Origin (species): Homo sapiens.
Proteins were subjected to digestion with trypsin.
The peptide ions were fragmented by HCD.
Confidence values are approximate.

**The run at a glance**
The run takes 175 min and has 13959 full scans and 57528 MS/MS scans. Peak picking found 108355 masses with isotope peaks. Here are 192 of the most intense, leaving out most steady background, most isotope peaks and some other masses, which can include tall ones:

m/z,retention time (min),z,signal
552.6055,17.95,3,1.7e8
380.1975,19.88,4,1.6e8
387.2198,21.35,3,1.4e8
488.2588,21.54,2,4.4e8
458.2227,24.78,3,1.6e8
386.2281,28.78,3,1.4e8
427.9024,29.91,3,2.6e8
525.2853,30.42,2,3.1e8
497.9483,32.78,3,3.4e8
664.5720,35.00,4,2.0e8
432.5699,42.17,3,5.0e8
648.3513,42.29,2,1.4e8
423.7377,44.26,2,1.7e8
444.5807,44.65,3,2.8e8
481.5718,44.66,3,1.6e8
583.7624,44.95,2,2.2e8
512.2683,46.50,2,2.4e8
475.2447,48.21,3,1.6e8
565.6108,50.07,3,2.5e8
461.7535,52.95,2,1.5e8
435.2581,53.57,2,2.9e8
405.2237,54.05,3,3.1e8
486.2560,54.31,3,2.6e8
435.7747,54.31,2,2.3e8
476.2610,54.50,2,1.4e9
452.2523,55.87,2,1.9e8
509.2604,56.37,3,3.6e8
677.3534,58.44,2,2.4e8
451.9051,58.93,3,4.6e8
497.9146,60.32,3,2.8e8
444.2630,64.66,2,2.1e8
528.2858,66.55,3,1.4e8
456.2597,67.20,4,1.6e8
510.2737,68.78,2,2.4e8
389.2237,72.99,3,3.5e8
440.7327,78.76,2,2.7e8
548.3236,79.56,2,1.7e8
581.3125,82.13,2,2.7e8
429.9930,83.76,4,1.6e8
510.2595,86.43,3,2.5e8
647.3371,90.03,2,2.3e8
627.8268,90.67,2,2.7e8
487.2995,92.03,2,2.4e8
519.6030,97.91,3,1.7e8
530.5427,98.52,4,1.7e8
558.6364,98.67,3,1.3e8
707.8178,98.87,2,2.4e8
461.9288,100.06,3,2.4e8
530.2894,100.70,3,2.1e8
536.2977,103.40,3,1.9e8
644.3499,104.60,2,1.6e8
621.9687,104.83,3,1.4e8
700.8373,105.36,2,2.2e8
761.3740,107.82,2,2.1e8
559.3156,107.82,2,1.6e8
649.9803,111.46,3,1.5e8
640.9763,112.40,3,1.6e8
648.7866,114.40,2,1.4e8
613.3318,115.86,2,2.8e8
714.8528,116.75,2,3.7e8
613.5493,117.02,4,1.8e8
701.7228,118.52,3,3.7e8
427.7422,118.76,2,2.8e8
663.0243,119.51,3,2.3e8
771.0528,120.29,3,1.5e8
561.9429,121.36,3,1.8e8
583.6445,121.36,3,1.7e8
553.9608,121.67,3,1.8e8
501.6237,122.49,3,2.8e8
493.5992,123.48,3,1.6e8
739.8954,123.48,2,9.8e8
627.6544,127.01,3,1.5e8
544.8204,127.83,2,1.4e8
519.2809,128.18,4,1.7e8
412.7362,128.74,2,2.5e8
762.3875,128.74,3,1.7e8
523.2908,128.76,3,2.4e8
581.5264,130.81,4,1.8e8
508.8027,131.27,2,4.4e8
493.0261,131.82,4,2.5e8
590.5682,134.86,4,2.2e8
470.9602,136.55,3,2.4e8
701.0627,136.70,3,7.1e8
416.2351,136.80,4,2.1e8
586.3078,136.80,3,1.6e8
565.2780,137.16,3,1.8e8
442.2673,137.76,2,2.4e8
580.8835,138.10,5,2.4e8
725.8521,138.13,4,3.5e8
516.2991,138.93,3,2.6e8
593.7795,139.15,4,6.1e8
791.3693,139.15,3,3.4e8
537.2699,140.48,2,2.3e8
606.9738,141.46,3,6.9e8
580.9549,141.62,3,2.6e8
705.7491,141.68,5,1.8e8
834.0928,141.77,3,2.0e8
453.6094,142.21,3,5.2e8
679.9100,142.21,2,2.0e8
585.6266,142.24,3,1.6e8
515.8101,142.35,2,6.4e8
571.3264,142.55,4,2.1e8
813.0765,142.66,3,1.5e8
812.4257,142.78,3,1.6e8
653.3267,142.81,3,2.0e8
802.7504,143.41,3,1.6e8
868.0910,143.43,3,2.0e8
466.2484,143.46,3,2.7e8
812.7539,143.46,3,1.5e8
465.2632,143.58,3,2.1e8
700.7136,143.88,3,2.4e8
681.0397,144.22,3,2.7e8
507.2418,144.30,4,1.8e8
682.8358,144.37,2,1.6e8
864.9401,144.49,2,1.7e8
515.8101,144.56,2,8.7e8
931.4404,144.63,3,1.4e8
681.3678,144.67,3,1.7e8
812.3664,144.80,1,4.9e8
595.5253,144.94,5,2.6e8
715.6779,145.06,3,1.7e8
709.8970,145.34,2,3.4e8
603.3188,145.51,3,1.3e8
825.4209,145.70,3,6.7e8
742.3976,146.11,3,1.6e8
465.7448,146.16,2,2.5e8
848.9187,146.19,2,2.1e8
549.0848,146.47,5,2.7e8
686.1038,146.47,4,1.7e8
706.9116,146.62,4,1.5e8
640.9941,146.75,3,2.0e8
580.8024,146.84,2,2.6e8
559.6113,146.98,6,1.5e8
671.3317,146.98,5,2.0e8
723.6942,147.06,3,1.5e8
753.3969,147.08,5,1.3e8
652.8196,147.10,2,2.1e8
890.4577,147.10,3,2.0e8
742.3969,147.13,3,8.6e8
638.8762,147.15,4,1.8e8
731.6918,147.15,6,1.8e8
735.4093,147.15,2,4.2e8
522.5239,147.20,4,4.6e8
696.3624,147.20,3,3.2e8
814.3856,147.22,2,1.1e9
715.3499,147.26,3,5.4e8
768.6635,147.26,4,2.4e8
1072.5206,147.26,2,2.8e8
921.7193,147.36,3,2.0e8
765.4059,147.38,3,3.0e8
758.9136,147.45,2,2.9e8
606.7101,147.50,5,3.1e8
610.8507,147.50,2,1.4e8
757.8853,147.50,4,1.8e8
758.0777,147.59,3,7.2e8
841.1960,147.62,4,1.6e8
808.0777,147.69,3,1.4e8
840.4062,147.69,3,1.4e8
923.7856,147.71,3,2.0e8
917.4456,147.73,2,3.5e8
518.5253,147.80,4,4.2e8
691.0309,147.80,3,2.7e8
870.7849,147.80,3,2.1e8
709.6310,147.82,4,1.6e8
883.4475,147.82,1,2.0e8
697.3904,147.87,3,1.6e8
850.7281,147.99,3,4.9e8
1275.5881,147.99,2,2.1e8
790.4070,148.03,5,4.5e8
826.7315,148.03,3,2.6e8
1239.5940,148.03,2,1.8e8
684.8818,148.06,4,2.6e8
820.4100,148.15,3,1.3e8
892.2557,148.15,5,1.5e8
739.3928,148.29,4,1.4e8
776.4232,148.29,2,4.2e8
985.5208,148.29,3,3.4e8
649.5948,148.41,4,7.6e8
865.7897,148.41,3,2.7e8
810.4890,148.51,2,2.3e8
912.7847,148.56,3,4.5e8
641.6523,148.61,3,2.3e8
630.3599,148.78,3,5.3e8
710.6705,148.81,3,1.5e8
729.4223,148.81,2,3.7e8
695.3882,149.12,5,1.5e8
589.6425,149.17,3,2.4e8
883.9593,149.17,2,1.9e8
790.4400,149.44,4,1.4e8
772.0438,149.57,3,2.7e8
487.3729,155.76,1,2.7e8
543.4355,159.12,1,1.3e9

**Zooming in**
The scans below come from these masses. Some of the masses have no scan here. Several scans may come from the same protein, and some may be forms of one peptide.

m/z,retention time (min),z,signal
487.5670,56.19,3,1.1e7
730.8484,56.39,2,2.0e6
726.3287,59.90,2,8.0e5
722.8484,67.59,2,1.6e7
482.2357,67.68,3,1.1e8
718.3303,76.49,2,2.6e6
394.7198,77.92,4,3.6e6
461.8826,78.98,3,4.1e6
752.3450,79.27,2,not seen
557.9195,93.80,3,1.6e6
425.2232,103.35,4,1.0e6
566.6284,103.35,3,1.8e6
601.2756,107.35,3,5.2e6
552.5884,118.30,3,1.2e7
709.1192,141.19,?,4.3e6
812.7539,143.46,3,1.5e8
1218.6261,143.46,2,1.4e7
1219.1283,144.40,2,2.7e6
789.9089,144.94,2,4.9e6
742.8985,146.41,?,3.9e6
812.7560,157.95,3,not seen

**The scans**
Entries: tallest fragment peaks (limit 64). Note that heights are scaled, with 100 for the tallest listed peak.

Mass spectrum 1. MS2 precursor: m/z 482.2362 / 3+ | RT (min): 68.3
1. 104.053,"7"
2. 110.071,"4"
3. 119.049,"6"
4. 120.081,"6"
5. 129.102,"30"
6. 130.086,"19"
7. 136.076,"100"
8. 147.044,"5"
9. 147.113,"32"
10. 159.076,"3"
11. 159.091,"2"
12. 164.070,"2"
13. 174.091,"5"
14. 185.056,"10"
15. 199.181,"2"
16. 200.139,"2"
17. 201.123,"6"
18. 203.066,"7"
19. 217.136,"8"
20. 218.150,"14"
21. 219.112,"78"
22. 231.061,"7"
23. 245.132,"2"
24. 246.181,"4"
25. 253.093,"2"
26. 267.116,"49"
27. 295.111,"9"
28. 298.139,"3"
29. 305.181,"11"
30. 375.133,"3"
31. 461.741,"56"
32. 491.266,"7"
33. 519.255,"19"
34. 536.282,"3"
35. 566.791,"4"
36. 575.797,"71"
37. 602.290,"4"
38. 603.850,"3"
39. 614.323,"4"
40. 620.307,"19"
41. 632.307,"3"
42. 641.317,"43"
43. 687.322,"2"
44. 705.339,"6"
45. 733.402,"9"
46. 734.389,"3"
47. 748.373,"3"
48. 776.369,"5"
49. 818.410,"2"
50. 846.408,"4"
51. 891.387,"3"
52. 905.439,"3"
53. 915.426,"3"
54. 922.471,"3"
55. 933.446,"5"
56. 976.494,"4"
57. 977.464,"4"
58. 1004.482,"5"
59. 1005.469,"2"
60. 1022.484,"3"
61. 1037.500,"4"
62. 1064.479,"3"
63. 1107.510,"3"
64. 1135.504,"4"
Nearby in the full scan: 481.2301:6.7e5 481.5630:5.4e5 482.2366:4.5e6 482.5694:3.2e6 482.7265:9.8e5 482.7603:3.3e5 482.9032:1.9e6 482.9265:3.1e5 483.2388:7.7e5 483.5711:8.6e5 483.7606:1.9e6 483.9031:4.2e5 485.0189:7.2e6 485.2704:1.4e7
Candidate: YMLDC(cam)RTSLSAK
Confidence: 0.99
Lower-ranked matches: nothing close
From: Non-selective voltage-gated ion channel VDAC3 (VDAC3, Q9Y277)
Assigned peaks: imm. M (104.05) | y1-H2O (129.10) | y1-NH3 (130.09) | imm. Y (136.08) | y1 (147.11) | int(SA) (159.08) | y2-H2O (200.14) | y2-NH3 (201.12) | int(ML-CO) (217.14) | y2 (218.15) | int(ML) (245.13) | a2 (267.12) | b2 (295.11) | y3 (305.18) | y8(2+) (461.74) | y9(2+) (519.26) | y10-H2O(2+) (566.79) | y10(2+) (575.80) | y11-H2O(2+) (632.31) | y11(2+) (641.32) | y8 (922.47) | y9 (1037.50)

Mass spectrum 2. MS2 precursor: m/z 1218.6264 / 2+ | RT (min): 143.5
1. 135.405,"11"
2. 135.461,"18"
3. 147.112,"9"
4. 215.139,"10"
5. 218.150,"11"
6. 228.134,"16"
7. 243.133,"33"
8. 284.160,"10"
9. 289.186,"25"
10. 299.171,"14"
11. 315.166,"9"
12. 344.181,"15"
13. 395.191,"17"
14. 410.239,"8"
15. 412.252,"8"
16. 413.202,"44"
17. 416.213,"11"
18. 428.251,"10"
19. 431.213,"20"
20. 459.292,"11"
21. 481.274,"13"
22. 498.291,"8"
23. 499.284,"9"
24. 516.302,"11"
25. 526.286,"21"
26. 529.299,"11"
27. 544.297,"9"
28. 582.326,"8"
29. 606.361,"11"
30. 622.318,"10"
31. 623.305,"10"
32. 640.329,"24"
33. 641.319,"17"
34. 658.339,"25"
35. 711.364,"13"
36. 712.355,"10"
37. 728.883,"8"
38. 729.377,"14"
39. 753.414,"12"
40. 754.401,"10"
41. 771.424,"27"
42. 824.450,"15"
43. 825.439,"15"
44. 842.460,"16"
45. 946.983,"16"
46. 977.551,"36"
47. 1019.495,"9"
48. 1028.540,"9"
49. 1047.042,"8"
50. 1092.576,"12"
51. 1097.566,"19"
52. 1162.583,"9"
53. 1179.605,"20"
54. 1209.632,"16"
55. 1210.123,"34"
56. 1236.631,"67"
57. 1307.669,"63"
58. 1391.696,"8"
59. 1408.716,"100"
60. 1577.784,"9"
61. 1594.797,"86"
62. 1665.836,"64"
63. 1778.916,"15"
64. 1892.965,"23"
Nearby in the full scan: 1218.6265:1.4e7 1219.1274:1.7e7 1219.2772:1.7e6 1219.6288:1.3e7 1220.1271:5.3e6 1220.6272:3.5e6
Candidate: IETSINLAWTAGSN(deam)NTRFGIAAK
Confidence: 0.98
Lower-ranked matches: nothing close
From: Non-selective voltage-gated ion channel VDAC3 (VDAC3, Q9Y277)
Assigned peaks: y1 (147.11) | a2 (215.14) | y2 (218.15) | int(IN) (228.13) | b2 (243.13) | y3 (289.19) | int(NLA) (299.17) | int(SIN) (315.17) | b3 (344.18) | int(INLA) (412.25) | b4-H2O (413.20) | int(TSIN) (416.21) | int(SINL) (428.25) | b4 (431.21) | y5 (459.29) | a5 (516.30) | b5-H2O (526.29) | b5 (544.30) | y6 (606.36) | b6-H2O (640.33) | b6-NH3 (641.32) | b6 (658.34) | b7-H2O (753.41) | b7-NH3 (754.40) | b7 (771.42) | b8-H2O (824.45) | b8-NH3 (825.44) | b8 (842.46) | y18(2+) (946.98) | y9 (977.55) | b9 (1028.54) | y20(2+) (1047.04) | y10 (1092.58) | y21(2+) (1097.57) | y11-NH3 (1162.58) | y11 (1179.61) | prec-H2O(2+) (1209.63) | prec-NH3(2+) (1210.12) | y12 (1236.63) | y13 (1307.67) | y14-NH3 (1391.70) | y14 (1408.72) | y15 (1594.80) | y16 (1665.84) | y17 (1778.92) | y18 (1892.97)

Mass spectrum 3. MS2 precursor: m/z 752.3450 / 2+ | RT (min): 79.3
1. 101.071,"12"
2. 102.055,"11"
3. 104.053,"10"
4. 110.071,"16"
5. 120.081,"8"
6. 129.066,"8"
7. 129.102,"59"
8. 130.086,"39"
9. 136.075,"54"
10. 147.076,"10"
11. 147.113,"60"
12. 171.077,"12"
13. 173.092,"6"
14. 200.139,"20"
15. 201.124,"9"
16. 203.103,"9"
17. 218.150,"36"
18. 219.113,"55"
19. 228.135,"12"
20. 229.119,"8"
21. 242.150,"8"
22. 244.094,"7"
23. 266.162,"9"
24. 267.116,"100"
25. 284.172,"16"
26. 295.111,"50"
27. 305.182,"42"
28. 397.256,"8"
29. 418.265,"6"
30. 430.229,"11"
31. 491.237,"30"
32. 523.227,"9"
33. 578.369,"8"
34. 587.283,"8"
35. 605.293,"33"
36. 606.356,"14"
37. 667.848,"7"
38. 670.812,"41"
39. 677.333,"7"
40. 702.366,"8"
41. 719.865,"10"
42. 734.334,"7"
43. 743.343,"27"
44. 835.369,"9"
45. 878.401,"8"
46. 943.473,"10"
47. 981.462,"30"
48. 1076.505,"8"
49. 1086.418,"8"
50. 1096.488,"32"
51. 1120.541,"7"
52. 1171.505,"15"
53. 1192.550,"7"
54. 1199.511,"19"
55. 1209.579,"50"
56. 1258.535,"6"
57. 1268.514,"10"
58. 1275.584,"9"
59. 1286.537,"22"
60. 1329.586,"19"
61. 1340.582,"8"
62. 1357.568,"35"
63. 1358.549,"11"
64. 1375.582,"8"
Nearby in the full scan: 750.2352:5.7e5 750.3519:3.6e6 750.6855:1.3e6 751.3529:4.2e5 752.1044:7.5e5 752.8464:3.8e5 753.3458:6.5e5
Candidate: (carb)-YM(ox)LDC(cam)RTSLSAK
Confidence: 0.25
Lower-ranked matches: nothing close
From: Non-selective voltage-gated ion channel VDAC3 (VDAC3, Q9Y277), if the peptide is right
Assigned peaks: imm. M (104.05) | y1-H2O (129.10) | y1-NH3 (130.09) | imm. Y (136.08) | y1 (147.11) | y2-H2O (200.14) | y2-NH3 (201.12) | y2 (218.15) | y3 (305.18) | y4 (418.27) | y6 (606.36) | prec-H2O(2+) (743.34) | b8 (1086.42) | b9 (1199.51) | b10 (1286.54) | a11 (1329.59) | b11-NH3 (1340.58) | b11 (1357.57)

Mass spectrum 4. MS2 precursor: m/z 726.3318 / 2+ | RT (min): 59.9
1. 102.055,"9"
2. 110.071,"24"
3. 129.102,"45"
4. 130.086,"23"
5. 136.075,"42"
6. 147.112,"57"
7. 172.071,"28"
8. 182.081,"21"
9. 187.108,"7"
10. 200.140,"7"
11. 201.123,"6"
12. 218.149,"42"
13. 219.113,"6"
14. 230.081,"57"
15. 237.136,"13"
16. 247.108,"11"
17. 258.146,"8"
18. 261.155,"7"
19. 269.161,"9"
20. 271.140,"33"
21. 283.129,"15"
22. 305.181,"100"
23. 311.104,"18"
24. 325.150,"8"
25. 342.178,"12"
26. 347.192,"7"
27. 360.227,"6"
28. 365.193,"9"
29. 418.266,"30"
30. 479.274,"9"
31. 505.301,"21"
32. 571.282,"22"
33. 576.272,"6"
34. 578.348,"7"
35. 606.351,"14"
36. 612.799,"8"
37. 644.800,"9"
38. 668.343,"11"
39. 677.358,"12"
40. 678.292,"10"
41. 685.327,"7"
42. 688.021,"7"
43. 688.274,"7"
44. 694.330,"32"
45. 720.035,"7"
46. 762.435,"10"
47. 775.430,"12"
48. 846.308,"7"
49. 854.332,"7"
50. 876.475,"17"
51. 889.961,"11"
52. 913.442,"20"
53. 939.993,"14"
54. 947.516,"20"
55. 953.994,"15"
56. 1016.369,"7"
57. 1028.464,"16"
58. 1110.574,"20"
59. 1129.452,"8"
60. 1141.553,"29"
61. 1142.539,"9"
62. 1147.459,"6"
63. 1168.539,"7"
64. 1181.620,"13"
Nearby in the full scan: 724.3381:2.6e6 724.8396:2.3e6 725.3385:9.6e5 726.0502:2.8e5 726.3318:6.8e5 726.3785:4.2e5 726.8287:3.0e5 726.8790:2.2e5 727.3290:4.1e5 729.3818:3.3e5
Against scan 1, this peptide measures about 6.96 Da heavier. The peaks in common include that scan's y1, y2 and y3. Moved by the same mass, divided by the ion's charge: that scan's y11(2+) to 644.80.
Candidate: YM(ox)LDC(triox)RTSLSAK
Confidence: 0.90
Lower-ranked matches: nothing close
From: Non-selective voltage-gated ion channel VDAC3 (VDAC3, Q9Y277)
Assigned peaks: y1-H2O (129.10) | y1-NH3 (130.09) | imm. Y (136.08) | y1 (147.11) | y2-H2O (200.14) | y2-NH3 (201.12) | y2 (218.15) | b2-CH4SO (247.11) | y3 (305.18) | b2 (311.10) | y4 (418.27) | y5 (505.30) | y10(2+) (571.28) | y6 (606.35) | y11-CH4SO(2+) (612.80) | y11(2+) (644.80) | prec-CH4SO(2+) (694.33) | y7 (762.44) | b6 (846.31) | y8 (913.44) | b8-H2O (1016.37) | y9 (1028.46) | b9-H2O (1129.45) | y10 (1141.55) | b9 (1147.46)

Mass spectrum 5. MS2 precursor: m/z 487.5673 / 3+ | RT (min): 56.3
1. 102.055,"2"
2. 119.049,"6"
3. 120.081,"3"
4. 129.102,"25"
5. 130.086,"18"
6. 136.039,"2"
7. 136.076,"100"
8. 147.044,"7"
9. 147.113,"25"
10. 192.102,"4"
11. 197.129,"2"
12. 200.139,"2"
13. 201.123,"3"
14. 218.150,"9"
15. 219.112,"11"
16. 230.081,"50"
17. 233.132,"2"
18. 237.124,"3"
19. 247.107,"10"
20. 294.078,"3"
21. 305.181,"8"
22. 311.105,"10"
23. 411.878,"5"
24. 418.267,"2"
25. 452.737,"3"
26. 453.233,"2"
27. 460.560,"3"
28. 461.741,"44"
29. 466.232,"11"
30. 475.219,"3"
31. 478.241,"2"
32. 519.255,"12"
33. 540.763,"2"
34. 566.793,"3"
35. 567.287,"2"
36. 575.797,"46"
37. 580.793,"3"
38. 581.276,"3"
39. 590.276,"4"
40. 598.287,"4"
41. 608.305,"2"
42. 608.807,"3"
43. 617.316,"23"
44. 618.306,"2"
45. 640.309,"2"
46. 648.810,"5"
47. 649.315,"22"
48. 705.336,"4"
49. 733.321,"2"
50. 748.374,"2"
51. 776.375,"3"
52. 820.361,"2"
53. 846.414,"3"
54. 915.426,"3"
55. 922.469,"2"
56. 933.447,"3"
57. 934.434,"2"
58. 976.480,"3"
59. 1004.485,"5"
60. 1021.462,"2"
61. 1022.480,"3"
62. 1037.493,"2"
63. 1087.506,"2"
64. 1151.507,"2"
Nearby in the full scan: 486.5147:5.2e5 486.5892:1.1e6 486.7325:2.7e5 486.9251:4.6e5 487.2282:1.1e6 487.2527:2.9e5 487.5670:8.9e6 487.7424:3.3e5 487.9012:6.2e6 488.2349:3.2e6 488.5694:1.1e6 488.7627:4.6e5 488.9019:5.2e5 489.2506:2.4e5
Against scan 4, this peptide measures about 9.03 Da heavier. Recurring here: that scan's b2, y1, y2, y3 and y4. Shifted by that mass, divided by the ion's charge: that scan's y8 to 922.47, y9 to 1037.49, y10(2+) to 575.80, y11(2+) to 649.32.
Candidate: YM(ox)LDC(cam)RTSLSAK
Confidence: 0.99
Lower-ranked matches: nothing close
From: Non-selective voltage-gated ion channel VDAC3 (VDAC3, Q9Y277)
Assigned peaks: y1-H2O (129.10) | y1-NH3 (130.09) | imm. Y (136.08) | y1 (147.11) | y2-H2O (200.14) | y2-NH3 (201.12) | y2 (218.15) | b2-CH4SO (247.11) | y3 (305.18) | b2 (311.11) | y4 (418.27) | y8-H2O(2+) (452.74) | y8-NH3(2+) (453.23) | y8(2+) (461.74) | prec-CH4SO(3+) (466.23) | b4-CH4SO (475.22) | y9(2+) (519.26) | y10-H2O(2+) (566.79) | y10-NH3(2+) (567.29) | y10(2+) (575.80) | y11-CH4SO(2+) (617.32) | y11-H2O(2+) (640.31) | y11(2+) (649.32) | y8 (922.47) | y9 (1037.49)

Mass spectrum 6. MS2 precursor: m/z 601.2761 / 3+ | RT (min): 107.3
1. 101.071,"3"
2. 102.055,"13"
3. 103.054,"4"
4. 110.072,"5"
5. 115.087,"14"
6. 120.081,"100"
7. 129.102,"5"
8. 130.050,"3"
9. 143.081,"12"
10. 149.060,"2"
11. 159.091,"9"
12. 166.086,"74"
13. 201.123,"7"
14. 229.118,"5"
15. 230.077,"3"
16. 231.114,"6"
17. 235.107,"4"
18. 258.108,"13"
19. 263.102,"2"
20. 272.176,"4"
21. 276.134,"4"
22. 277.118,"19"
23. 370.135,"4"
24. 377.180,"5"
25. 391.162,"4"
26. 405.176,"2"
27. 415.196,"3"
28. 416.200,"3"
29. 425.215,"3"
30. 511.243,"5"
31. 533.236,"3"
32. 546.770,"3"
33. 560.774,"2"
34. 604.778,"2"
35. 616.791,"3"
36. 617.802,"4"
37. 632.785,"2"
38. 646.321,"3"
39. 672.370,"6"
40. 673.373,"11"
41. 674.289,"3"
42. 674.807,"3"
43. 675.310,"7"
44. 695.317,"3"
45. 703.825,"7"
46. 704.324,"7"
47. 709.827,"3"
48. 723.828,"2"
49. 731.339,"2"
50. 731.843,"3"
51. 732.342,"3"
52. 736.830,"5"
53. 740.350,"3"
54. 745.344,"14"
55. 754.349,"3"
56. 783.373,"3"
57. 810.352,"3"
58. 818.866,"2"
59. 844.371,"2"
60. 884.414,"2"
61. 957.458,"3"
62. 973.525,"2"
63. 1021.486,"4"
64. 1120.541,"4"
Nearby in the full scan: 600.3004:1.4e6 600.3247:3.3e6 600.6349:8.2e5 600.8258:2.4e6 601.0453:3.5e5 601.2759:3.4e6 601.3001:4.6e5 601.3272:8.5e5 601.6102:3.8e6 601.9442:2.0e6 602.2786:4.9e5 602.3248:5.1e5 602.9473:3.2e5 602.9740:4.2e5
Candidate: AADFQLHTHVNDGTEF
Confidence: 0.99
Lower-ranked matches: nothing close
From: Non-selective voltage-gated ion channel VDAC3 (VDAC3, Q9Y277)
Assigned peaks: imm. Q (101.07) | imm. E (102.06) | imm. H (110.07) | a2 (115.09) | imm. F (120.08) | b2 (143.08) | y1 (166.09) | int(ND) (230.08) | int(DF-CO) (235.11) | b3 (258.11) | int(DF) (263.10) | int(FQ) (276.13) | y2-H2O (277.12) | a4 (377.18) | int(DFQ) (391.16) | b4 (405.18) | b9(2+) (511.24) | b5 (533.24) | b10(2+) (560.77) | b11(2+) (617.80) | b6 (646.32) | b12(2+) (675.31) | b13-NH3(2+) (695.32) | b13(2+) (703.83) | b13(2+)+i (704.32) | b14-H2O(2+) (745.34) | b14(2+) (754.35) | b7 (783.37) | b15-NH3(2+) (810.35) | b15(2+) (818.87) | b8 (884.41) | b9 (1021.49) | b10 (1120.54)

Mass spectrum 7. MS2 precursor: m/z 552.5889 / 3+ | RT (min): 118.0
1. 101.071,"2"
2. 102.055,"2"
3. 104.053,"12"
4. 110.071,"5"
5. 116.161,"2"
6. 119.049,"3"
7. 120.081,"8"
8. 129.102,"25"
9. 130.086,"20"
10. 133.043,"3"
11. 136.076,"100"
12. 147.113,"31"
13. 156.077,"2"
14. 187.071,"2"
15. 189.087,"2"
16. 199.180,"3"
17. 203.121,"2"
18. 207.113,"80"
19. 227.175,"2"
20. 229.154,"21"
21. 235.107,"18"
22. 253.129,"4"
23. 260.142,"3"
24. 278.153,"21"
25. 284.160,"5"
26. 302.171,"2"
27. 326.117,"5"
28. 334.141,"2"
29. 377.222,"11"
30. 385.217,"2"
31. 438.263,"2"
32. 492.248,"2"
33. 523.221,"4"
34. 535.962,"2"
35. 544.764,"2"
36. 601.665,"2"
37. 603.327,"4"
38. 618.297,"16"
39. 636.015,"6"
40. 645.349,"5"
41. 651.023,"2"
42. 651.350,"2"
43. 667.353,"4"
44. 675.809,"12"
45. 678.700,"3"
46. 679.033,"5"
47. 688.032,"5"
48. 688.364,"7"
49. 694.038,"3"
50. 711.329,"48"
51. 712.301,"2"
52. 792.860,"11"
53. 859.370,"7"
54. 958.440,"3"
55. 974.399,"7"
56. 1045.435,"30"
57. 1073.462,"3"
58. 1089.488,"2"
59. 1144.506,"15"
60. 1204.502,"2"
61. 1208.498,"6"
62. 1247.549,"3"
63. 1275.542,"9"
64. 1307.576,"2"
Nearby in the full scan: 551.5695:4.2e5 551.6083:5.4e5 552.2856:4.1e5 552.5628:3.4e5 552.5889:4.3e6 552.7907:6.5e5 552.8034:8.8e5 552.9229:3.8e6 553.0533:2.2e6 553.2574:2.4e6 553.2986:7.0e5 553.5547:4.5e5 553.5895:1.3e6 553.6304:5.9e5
Candidate: AYADFYRNYDVMK
Confidence: 0.99
Lower-ranked matches: nothing close
From: Cytochrome c oxidase subunit 6C (COX6C, P09669)
Assigned peaks: imm. M (104.05) | imm. F (120.08) | y1-H2O (129.10) | y1-NH3 (130.09) | imm. Y (136.08) | y1 (147.11) | int(AD) (187.07) | a2 (207.11) | b2 (235.11) | y2-H2O (260.14) | y2 (278.15) | int(ADF) (334.14) | y3 (377.22) | y4 (492.25) | y8(2+) (544.76) | y9(2+) (618.30) | y10(2+) (675.81) | y11(2+) (711.33) | y12(2+) (792.86)

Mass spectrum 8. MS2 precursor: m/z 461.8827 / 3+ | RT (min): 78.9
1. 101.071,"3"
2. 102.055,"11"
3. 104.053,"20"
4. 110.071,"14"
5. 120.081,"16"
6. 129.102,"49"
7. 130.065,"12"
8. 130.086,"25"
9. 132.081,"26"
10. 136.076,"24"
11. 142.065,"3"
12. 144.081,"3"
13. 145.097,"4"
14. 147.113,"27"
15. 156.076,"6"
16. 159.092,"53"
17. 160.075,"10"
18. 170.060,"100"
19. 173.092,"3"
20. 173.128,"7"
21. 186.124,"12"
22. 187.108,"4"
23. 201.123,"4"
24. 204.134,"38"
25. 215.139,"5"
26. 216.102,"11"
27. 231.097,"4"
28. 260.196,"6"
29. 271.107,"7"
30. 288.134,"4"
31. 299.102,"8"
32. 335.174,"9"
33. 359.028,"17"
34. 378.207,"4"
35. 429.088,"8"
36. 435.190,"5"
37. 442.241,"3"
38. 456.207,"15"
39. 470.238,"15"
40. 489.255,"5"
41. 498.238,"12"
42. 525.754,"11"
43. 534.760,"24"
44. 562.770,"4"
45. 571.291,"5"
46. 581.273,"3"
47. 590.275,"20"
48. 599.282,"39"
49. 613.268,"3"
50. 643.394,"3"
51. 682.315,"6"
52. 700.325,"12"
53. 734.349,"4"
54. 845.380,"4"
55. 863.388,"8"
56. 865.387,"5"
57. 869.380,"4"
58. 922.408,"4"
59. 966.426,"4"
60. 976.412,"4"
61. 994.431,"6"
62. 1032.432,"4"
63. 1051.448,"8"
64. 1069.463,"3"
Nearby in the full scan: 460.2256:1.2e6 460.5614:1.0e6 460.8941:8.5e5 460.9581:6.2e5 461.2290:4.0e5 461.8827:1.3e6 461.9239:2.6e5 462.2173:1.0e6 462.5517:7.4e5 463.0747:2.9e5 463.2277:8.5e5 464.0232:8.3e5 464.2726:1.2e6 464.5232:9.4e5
Candidate: WEEGRIDYMGK
Confidence: 0.99
Lower-ranked matches: nothing close
From: Glycogenin-2 (GYG2, O15488)
Assigned peaks: imm. E (102.06) | imm. M (104.05) | y1-H2O (129.10) | y1-NH3 (130.09) | imm. Y (136.08) | y1 (147.11) | imm. W (159.09) | y2-H2O (186.12) | y2-NH3 (187.11) | y2 (204.13) | a2 (288.13) | y3 (335.17) | b7-NH3(2+) (435.19) | int(GRID) (442.24) | prec-NH3(3+) (456.21) | y8(2+) (470.24) | y4 (498.24) | y9-H2O(2+) (525.75) | y9(2+) (534.76) | y10-H2O(2+) (590.28) | y10(2+) (599.28) | y5 (613.27) | b7-NH3 (869.38) | b8-NH3 (1032.43)

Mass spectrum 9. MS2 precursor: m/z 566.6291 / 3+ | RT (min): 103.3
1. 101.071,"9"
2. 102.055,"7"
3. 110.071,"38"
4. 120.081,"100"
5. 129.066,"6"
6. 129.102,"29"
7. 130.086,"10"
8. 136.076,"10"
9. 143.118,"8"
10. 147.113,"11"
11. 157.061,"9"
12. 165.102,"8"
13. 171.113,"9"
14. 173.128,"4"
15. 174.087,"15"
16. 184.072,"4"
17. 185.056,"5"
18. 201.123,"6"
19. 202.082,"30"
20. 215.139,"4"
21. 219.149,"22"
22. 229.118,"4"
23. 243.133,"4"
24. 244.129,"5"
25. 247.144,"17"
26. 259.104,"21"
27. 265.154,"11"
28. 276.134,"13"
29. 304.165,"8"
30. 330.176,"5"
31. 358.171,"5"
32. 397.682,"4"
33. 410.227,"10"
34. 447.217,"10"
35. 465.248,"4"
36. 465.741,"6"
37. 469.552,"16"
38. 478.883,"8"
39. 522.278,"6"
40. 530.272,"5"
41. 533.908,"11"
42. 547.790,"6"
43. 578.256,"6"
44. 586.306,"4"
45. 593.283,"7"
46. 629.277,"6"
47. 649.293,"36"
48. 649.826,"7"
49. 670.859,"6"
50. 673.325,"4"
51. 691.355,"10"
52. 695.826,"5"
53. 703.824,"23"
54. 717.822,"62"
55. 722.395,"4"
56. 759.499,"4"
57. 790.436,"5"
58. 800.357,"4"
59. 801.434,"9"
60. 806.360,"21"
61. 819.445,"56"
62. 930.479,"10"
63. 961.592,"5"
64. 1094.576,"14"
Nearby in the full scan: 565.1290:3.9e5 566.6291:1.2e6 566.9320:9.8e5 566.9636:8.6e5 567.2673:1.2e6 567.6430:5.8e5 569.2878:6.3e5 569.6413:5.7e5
Candidate: NSGVFVFQPSLHTHK
Confidence: 0.99
Lower-ranked matches: nothing close
From: Glycogenin-2 (GYG2, O15488)
Assigned peaks: imm. Q (101.07) | imm. H (110.07) | imm. F (120.08) | y1-H2O (129.10) | y1-NH3 (130.09) | y1 (147.11) | int(SL-CO) (173.13) | a2 (174.09) | b2-H2O (184.07) | b2-NH3 (185.06) | int(SL) (201.12) | b2 (202.08) | int(VF-CO) (219.15) | int(SGV) (244.13) | int(VF) (247.14) | b3 (259.10) | int(FQ) (276.13) | int(GVF) (304.17) | a4 (330.18) | b4 (358.17) | y7(2+) (410.23) | y8-H2O(2+) (465.25) | y8-NH3(2+) (465.74) | y4 (522.28) | y9(2+) (547.79) | y11(2+) (670.86) | y6 (722.40) | y7-H2O (801.43) | y7 (819.45) | y8-NH3 (930.48) | y9 (1094.58)

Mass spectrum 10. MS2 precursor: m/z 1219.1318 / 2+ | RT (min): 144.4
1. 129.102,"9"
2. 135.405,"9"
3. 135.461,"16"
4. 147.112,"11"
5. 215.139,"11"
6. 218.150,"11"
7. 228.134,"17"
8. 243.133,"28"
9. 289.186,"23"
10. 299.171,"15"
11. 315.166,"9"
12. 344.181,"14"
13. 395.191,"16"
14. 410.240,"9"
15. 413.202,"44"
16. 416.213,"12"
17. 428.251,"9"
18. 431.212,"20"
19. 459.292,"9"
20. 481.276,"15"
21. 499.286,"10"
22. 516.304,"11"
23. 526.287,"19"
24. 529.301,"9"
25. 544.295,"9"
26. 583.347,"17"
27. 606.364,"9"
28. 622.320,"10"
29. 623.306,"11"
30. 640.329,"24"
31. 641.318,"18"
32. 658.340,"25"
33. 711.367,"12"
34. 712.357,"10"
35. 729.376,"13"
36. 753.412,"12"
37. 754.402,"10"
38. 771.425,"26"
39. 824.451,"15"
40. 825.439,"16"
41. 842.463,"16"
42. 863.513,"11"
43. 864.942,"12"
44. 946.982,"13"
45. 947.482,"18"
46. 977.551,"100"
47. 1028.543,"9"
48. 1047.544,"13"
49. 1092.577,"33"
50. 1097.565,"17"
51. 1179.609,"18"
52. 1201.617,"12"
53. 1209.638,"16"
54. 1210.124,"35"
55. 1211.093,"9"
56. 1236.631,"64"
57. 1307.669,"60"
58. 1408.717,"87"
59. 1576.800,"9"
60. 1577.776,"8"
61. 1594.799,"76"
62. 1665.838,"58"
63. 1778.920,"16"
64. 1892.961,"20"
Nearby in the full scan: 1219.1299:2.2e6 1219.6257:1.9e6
Candidate: IETSINLAWTAGSN(deam)NTRFGIAAK as its M+1 isotope
Confidence: 0.90
Lower-ranked matches: nothing close
From: Non-selective voltage-gated ion channel VDAC3 (VDAC3, Q9Y277)
Assigned peaks: y1-H2O (129.10) | y1 (147.11) | a2 (215.14) | y2 (218.15) | int(IN) (228.13) | b2 (243.13) | y3 (289.19) | int(NLA) (299.17) | int(SIN) (315.17) | b3 (344.18) | b4-H2O (413.20) | int(TSIN) (416.21) | int(SINL) (428.25) | b4 (431.21) | y5 (459.29) | a5 (516.30) | b5-H2O (526.29) | b5 (544.30) | y6 (606.36) | b6-H2O (640.33) | b6-NH3 (641.32) | b6 (658.34) | b7-H2O (753.41) | b7-NH3 (754.40) | b7 (771.43) | b8-H2O (824.45) | b8-NH3 (825.44) | b8 (842.46) | y8 (863.51) | y18(2+) (946.98) | y18(2+)+i (947.48) | y9 (977.55) | b9 (1028.54) | y10 (1092.58) | y21(2+) (1097.57) | y11 (1179.61) | prec-NH3(2+) (1210.12) | y12 (1236.63) | y13 (1307.67) | y14 (1408.72) | y15-NH3 (1577.78) | y15 (1594.80) | y16 (1665.84) | y17 (1778.92) | y18 (1892.96)

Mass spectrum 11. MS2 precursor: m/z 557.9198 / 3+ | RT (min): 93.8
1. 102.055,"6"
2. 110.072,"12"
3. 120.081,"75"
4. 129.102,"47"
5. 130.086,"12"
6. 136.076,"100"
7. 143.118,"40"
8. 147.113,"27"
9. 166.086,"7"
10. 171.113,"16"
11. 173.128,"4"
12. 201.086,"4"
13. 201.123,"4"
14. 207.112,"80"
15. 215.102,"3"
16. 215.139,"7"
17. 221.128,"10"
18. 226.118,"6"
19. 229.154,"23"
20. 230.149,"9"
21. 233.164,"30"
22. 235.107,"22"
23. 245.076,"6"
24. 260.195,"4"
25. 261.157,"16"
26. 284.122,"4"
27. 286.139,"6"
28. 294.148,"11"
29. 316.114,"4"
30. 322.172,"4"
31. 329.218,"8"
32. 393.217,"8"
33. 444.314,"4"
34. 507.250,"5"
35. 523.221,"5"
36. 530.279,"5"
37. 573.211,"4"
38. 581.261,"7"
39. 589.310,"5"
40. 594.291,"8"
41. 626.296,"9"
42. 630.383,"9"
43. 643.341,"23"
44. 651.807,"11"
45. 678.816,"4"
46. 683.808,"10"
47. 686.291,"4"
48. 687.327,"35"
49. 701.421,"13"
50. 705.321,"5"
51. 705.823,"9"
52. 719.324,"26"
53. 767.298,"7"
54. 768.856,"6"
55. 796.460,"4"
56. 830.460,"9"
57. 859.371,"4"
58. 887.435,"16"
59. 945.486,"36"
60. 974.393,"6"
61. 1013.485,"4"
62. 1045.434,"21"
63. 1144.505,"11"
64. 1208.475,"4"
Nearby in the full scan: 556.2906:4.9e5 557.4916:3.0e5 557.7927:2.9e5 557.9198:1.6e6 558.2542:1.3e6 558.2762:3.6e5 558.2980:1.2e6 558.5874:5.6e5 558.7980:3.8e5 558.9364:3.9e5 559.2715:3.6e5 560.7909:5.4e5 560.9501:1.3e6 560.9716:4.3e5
Relative to scan 7, the neutral mass is about 15.99 Da heavier. The peaks in common include that scan's b2 and y1. Moved by the same mass, divided by the ion's charge: that scan's y2 to 294.15, y3 to 393.22, y9(2+) to 626.30, y10(2+) to 683.81, y11(2+) to 719.32.
Candidate: AYADFYRNYDVM(ox)K
Confidence: 0.99
Lower-ranked matches: nothing close
From: Cytochrome c oxidase subunit 6C (COX6C, P09669)
Assigned peaks: imm. F (120.08) | y1-H2O (129.10) | y1-NH3 (130.09) | imm. Y (136.08) | y1 (147.11) | a2 (207.11) | int(DV) (215.10) | y2-CH4SO (230.15) | b2 (235.11) | y2 (294.15) | y3-CH4SO (329.22) | y3 (393.22) | y9-CH4SO(2+) (594.29) | y9(2+) (626.30) | y10-CH4SO(2+) (651.81) | y10(2+) (683.81) | y11-CH4SO(2+) (687.33) | y11(2+) (719.32)

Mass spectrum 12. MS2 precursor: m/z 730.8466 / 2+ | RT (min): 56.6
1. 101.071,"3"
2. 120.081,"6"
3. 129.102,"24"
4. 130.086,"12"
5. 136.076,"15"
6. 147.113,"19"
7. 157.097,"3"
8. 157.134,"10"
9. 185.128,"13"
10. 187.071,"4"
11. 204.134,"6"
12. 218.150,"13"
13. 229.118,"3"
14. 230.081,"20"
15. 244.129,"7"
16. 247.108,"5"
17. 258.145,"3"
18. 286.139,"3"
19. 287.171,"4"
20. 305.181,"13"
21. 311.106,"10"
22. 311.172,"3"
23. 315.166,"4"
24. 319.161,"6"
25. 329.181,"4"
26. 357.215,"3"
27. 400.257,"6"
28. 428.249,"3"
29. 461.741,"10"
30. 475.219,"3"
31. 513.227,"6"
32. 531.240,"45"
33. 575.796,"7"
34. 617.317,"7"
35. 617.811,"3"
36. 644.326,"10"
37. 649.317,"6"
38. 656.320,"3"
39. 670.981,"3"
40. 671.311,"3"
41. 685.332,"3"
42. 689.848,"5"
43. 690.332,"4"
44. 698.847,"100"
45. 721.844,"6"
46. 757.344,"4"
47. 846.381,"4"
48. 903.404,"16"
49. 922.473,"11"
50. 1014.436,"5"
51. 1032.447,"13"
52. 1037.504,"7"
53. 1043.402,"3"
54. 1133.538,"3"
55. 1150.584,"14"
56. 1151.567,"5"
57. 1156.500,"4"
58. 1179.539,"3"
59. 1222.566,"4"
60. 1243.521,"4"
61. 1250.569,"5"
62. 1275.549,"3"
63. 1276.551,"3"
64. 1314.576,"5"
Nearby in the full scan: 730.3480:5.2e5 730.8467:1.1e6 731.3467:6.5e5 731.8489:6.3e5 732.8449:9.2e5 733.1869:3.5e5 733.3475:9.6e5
The same neutral mass as scan 5, at another charge and at about the same time. The peaks in common include that scan's y1, y2, y3, y8, y8(2+), y9, y10(2+) and y11(2+).
Candidate: YM(ox)LDC(cam)RTSLSAK
Confidence: 0.99
Lower-ranked matches: nothing close
From: Non-selective voltage-gated ion channel VDAC3 (VDAC3, Q9Y277)
Assigned peaks: y1-H2O (129.10) | y1-NH3 (130.09) | imm. Y (136.08) | y1 (147.11) | y2 (218.15) | b2-CH4SO (247.11) | y3-H2O (287.17) | y3 (305.18) | b2 (311.11) | y4-H2O (400.26) | y8(2+) (461.74) | b4-CH4SO (475.22) | y10(2+) (575.80) | y11-CH4SO(2+) (617.32) | y11(2+) (649.32) | prec-CH4SO(2+) (698.85) | prec-H2O(2+) (721.84) | y8 (922.47) | y9 (1037.50) | y10 (1150.58) | b9 (1156.50) | b10-CH4SO (1179.54) | b11 (1314.58)
Likely interfering peptide: LASGVEGSDIPDDGK (2+), giving b2 (185.13) | y2 (204.13) | y3 (319.16) | b4 (329.18) | b5 (428.25) | y5 (531.24) | y6 (644.33) | y8 (846.38) | y9 (903.40) | y10 (1032.45)

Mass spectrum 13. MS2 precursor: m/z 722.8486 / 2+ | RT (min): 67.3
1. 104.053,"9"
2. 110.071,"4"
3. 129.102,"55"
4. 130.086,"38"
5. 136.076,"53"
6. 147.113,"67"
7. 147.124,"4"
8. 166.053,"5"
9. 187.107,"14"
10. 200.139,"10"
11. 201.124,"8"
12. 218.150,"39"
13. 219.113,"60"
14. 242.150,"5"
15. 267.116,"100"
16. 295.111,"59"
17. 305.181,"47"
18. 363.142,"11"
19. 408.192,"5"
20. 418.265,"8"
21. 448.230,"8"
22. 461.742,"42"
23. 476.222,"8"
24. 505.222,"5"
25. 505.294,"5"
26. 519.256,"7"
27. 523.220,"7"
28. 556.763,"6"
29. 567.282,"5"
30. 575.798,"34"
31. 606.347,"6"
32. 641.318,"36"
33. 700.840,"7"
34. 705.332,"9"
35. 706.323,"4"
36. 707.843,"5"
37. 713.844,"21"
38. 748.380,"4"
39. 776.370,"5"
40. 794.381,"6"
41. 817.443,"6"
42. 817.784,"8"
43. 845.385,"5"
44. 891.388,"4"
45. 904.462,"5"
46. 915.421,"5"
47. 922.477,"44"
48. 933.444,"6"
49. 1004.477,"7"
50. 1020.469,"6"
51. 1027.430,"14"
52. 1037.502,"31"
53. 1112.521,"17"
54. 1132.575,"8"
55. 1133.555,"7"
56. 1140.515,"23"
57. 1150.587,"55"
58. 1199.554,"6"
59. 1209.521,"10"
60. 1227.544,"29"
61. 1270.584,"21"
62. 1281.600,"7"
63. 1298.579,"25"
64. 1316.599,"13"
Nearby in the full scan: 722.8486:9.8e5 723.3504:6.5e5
The same neutral mass as scan 1, at another charge. The peaks in common include that scan's y2, y3, y8, y8(2+), y9, y9(2+), y10(2+) and y11(2+).
Candidate: YMLDC(cam)RTSLSAK
Confidence: 0.99
Lower-ranked matches: nothing close
From: Non-selective voltage-gated ion channel VDAC3 (VDAC3, Q9Y277)
Assigned peaks: imm. M (104.05) | y1-H2O (129.10) | y1-NH3 (130.09) | imm. Y (136.08) | y1 (147.11) | y2-H2O (200.14) | y2-NH3 (201.12) | y2 (218.15) | a2 (267.12) | b2 (295.11) | y3 (305.18) | b3 (408.19) | y4 (418.27) | y8(2+) (461.74) | y5 (505.29) | y9(2+) (519.26) | b4 (523.22) | y10-NH3(2+) (567.28) | y10(2+) (575.80) | y6 (606.35) | y11(2+) (641.32) | prec-H2O(2+) (713.84) | y8-H2O (904.46) | y8 (922.48) | y9-NH3 (1020.47) | b8 (1027.43) | y9 (1037.50) | a9 (1112.52) | y10-H2O (1132.58) | y10-NH3 (1133.56) | b9 (1140.52) | y10 (1150.59) | a10 (1199.55) | b10 (1227.54) | a11 (1270.58) | b11 (1298.58)

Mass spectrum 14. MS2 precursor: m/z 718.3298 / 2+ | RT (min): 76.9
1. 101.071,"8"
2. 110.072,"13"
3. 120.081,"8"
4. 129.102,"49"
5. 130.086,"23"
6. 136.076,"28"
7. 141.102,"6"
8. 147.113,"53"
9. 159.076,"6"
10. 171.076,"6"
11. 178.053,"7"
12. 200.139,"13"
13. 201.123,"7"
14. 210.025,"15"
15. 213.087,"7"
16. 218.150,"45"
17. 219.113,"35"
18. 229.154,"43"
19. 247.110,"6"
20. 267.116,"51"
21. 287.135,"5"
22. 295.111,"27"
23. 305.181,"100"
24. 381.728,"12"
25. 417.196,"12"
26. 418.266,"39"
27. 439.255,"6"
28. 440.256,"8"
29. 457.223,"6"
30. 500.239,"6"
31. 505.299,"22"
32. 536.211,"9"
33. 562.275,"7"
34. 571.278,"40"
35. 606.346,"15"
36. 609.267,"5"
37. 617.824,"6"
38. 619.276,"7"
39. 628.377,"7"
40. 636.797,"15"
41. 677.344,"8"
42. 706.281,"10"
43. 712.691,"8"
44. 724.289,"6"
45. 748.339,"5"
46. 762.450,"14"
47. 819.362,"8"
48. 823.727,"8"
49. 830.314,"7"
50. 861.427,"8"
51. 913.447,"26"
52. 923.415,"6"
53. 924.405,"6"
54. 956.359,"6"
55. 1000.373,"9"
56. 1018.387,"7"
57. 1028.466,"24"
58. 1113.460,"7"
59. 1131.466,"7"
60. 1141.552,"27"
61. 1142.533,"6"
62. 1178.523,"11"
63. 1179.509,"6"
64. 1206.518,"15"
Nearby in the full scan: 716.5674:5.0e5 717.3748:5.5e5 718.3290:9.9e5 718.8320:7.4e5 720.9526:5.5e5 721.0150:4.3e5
Relative to scan 13, the neutral mass is about 9.04 Da lighter. Shared peaks include that scan's b2, y1, y2, y3, y4, y5 and y6. Shifted by that mass, divided by the ion's charge: scan 13's b8 to 1018.39, y8 to 913.45, y8(2+) to 457.22, y9 to 1028.47, y10 to 1141.55.
Candidate: YMLDC(triox)RTSLSAK
Confidence: 0.90
Lower-ranked matches: nothing close
From: Non-selective voltage-gated ion channel VDAC3 (VDAC3, Q9Y277)
Assigned peaks: y1-H2O (129.10) | y1-NH3 (130.09) | imm. Y (136.08) | y1 (147.11) | int(SA) (159.08) | y2-H2O (200.14) | y2-NH3 (201.12) | y2 (218.15) | a2 (267.12) | b2 (295.11) | y3 (305.18) | y7(2+) (381.73) | y4 (418.27) | y8(2+) (457.22) | y5 (505.30) | int(LDC(triox)R) (536.21) | y10-H2O(2+) (562.28) | y10(2+) (571.28) | y6 (606.35) | y11(2+) (636.80) | y7 (762.45) | b6 (830.31) | y8 (913.45) | b8 (1018.39) | y9 (1028.47) | b9-H2O (1113.46) | y10 (1141.55)

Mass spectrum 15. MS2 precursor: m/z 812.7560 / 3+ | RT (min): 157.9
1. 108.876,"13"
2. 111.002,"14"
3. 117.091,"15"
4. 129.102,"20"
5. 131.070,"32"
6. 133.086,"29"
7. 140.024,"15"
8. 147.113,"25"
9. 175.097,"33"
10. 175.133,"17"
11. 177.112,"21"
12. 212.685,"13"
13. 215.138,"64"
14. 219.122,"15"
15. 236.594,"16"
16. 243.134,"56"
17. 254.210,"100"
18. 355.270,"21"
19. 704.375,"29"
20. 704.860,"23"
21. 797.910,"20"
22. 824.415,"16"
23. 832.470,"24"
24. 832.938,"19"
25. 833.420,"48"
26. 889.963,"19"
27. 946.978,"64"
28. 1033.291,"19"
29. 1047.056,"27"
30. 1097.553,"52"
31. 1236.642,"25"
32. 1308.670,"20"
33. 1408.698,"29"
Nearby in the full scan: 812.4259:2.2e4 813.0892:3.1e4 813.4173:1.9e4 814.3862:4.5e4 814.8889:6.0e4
Candidate: IETSINLAWTAGSN(deam)NTRFGIAAK
Confidence: 0.45
Lower-ranked matches: IETSINLAWTAGSNN(deam)TRFGIAAK (0.35)
Localization is not certain.
From: Non-selective voltage-gated ion channel VDAC3 (VDAC3, Q9Y277), if the peptide is right
Assigned peaks for the first candidate: y1-H2O (129.10) | y1 (147.11) | a2 (215.14) | b2 (243.13) | y14(2+) (704.86) | y15(2+) (797.91) | y16-H2O(2+) (824.42) | y16(2+) (833.42) | y17(2+) (889.96) | y18(2+) (946.98) | y20(2+) (1047.06) | y21(2+) (1097.55) | y12 (1236.64) | y14 (1408.70)

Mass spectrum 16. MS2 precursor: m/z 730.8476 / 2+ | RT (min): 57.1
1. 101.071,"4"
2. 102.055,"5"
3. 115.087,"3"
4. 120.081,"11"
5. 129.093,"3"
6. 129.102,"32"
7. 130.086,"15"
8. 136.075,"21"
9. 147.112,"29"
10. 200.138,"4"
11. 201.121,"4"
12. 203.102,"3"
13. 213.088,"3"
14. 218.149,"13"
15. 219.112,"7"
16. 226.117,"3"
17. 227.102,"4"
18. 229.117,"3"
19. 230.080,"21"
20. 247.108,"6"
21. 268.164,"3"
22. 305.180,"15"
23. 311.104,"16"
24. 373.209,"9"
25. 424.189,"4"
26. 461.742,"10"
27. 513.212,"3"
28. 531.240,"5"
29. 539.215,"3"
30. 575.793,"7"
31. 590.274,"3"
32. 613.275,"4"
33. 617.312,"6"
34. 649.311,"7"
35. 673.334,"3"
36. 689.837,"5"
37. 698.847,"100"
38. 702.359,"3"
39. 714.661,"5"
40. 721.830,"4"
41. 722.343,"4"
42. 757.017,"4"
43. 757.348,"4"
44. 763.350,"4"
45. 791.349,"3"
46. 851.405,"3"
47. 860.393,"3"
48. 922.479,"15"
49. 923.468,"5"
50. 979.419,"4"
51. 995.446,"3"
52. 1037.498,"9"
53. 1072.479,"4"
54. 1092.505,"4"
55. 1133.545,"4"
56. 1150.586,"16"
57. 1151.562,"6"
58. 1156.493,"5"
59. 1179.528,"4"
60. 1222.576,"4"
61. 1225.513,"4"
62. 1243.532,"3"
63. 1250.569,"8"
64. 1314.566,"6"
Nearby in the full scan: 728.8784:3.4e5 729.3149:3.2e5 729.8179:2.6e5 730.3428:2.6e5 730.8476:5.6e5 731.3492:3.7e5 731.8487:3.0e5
Same neutral mass as scan 5, in a different charge state. Recurring here: that scan's y1, y2, y3, y8, y8(2+), y9, y10(2+) and y11(2+).
Candidate: YM(ox)LDC(cam)RTSLSAK
Confidence: 0.99
Lower-ranked matches: nothing close
From: Non-selective voltage-gated ion channel VDAC3 (VDAC3, Q9Y277)
Assigned peaks: y1-H2O (129.10) | y1-NH3 (130.09) | imm. Y (136.08) | y1 (147.11) | y2-H2O (200.14) | y2-NH3 (201.12) | y2 (218.15) | int(LD) (229.12) | b2-CH4SO (247.11) | y3 (305.18) | b2 (311.10) | y7-NH3(2+) (373.21) | b3 (424.19) | y8(2+) (461.74) | b8-H2O(2+) (513.21) | b4 (539.22) | y10(2+) (575.79) | b10-H2O(2+) (613.28) | y11-CH4SO(2+) (617.31) | y11(2+) (649.31) | prec-CH4SO(2+) (698.85) | prec-H2O(2+) (721.83) | prec-NH3(2+) (722.34) | b6-CH4SO (791.35) | y8 (922.48) | b8-CH4SO (979.42) | y9 (1037.50) | b9-CH4SO (1092.51) | y10-NH3 (1133.55) | y10 (1150.59) | b9 (1156.49) | b10-H2O (1225.51) | b10 (1243.53) | b11 (1314.57)

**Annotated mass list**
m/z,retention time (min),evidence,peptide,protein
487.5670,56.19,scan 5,YM(ox)LDC(cam)RTSLSAK,VDAC3
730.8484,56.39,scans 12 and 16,YM(ox)LDC(cam)RTSLSAK,VDAC3
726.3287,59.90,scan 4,YM(ox)LDC(triox)RTSLSAK,VDAC3
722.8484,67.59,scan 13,YMLDC(cam)RTSLSAK,VDAC3
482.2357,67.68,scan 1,YMLDC(cam)RTSLSAK,VDAC3
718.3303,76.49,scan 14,YMLDC(triox)RTSLSAK,VDAC3
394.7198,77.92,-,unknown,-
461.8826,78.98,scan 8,WEEGRIDYMGK,GYG2
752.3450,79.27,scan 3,(carb)-YM(ox)LDC(cam)RTSLSAK (only a guess),"VDAC3, if the peptide is right"
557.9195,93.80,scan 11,AYADFYRNYDVM(ox)K,COX6C
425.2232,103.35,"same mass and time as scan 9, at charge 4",NSGVFVFQPSLHTHK,GYG2
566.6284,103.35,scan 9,NSGVFVFQPSLHTHK,GYG2
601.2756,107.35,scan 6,AADFQLHTHVNDGTEF,VDAC3
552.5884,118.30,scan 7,AYADFYRNYDVMK,COX6C
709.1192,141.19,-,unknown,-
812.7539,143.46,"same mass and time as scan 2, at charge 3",IETSINLAWTAGSN(deam)NTRFGIAAK,VDAC3
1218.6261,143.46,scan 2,IETSINLAWTAGSN(deam)NTRFGIAAK,VDAC3
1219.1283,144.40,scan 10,IETSINLAWTAGSN(deam)NTRFGIAAK as its M+1 isotope,VDAC3
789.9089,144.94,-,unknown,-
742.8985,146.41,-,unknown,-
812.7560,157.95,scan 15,IETSINLAWTAGSN(deam)NTRFGIAAK (only a guess),"VDAC3, if the peptide is right"

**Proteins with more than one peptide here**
- Scans 1, 2, 4, 5, 6, 10, 12, 13, 14 and 16: 3 peptides of Non-selective voltage-gated ion channel VDAC3 (VDAC3, Q9Y277). These scans cover residues 175-190 and 202-236 of its 283 residues. Scans 3 and 15 may belong here too.
- Scans 8 and 9: 2 peptides of Glycogenin-2 (GYG2, O15488). These scans cover residues 166-180 and 476-486 of its 501 residues.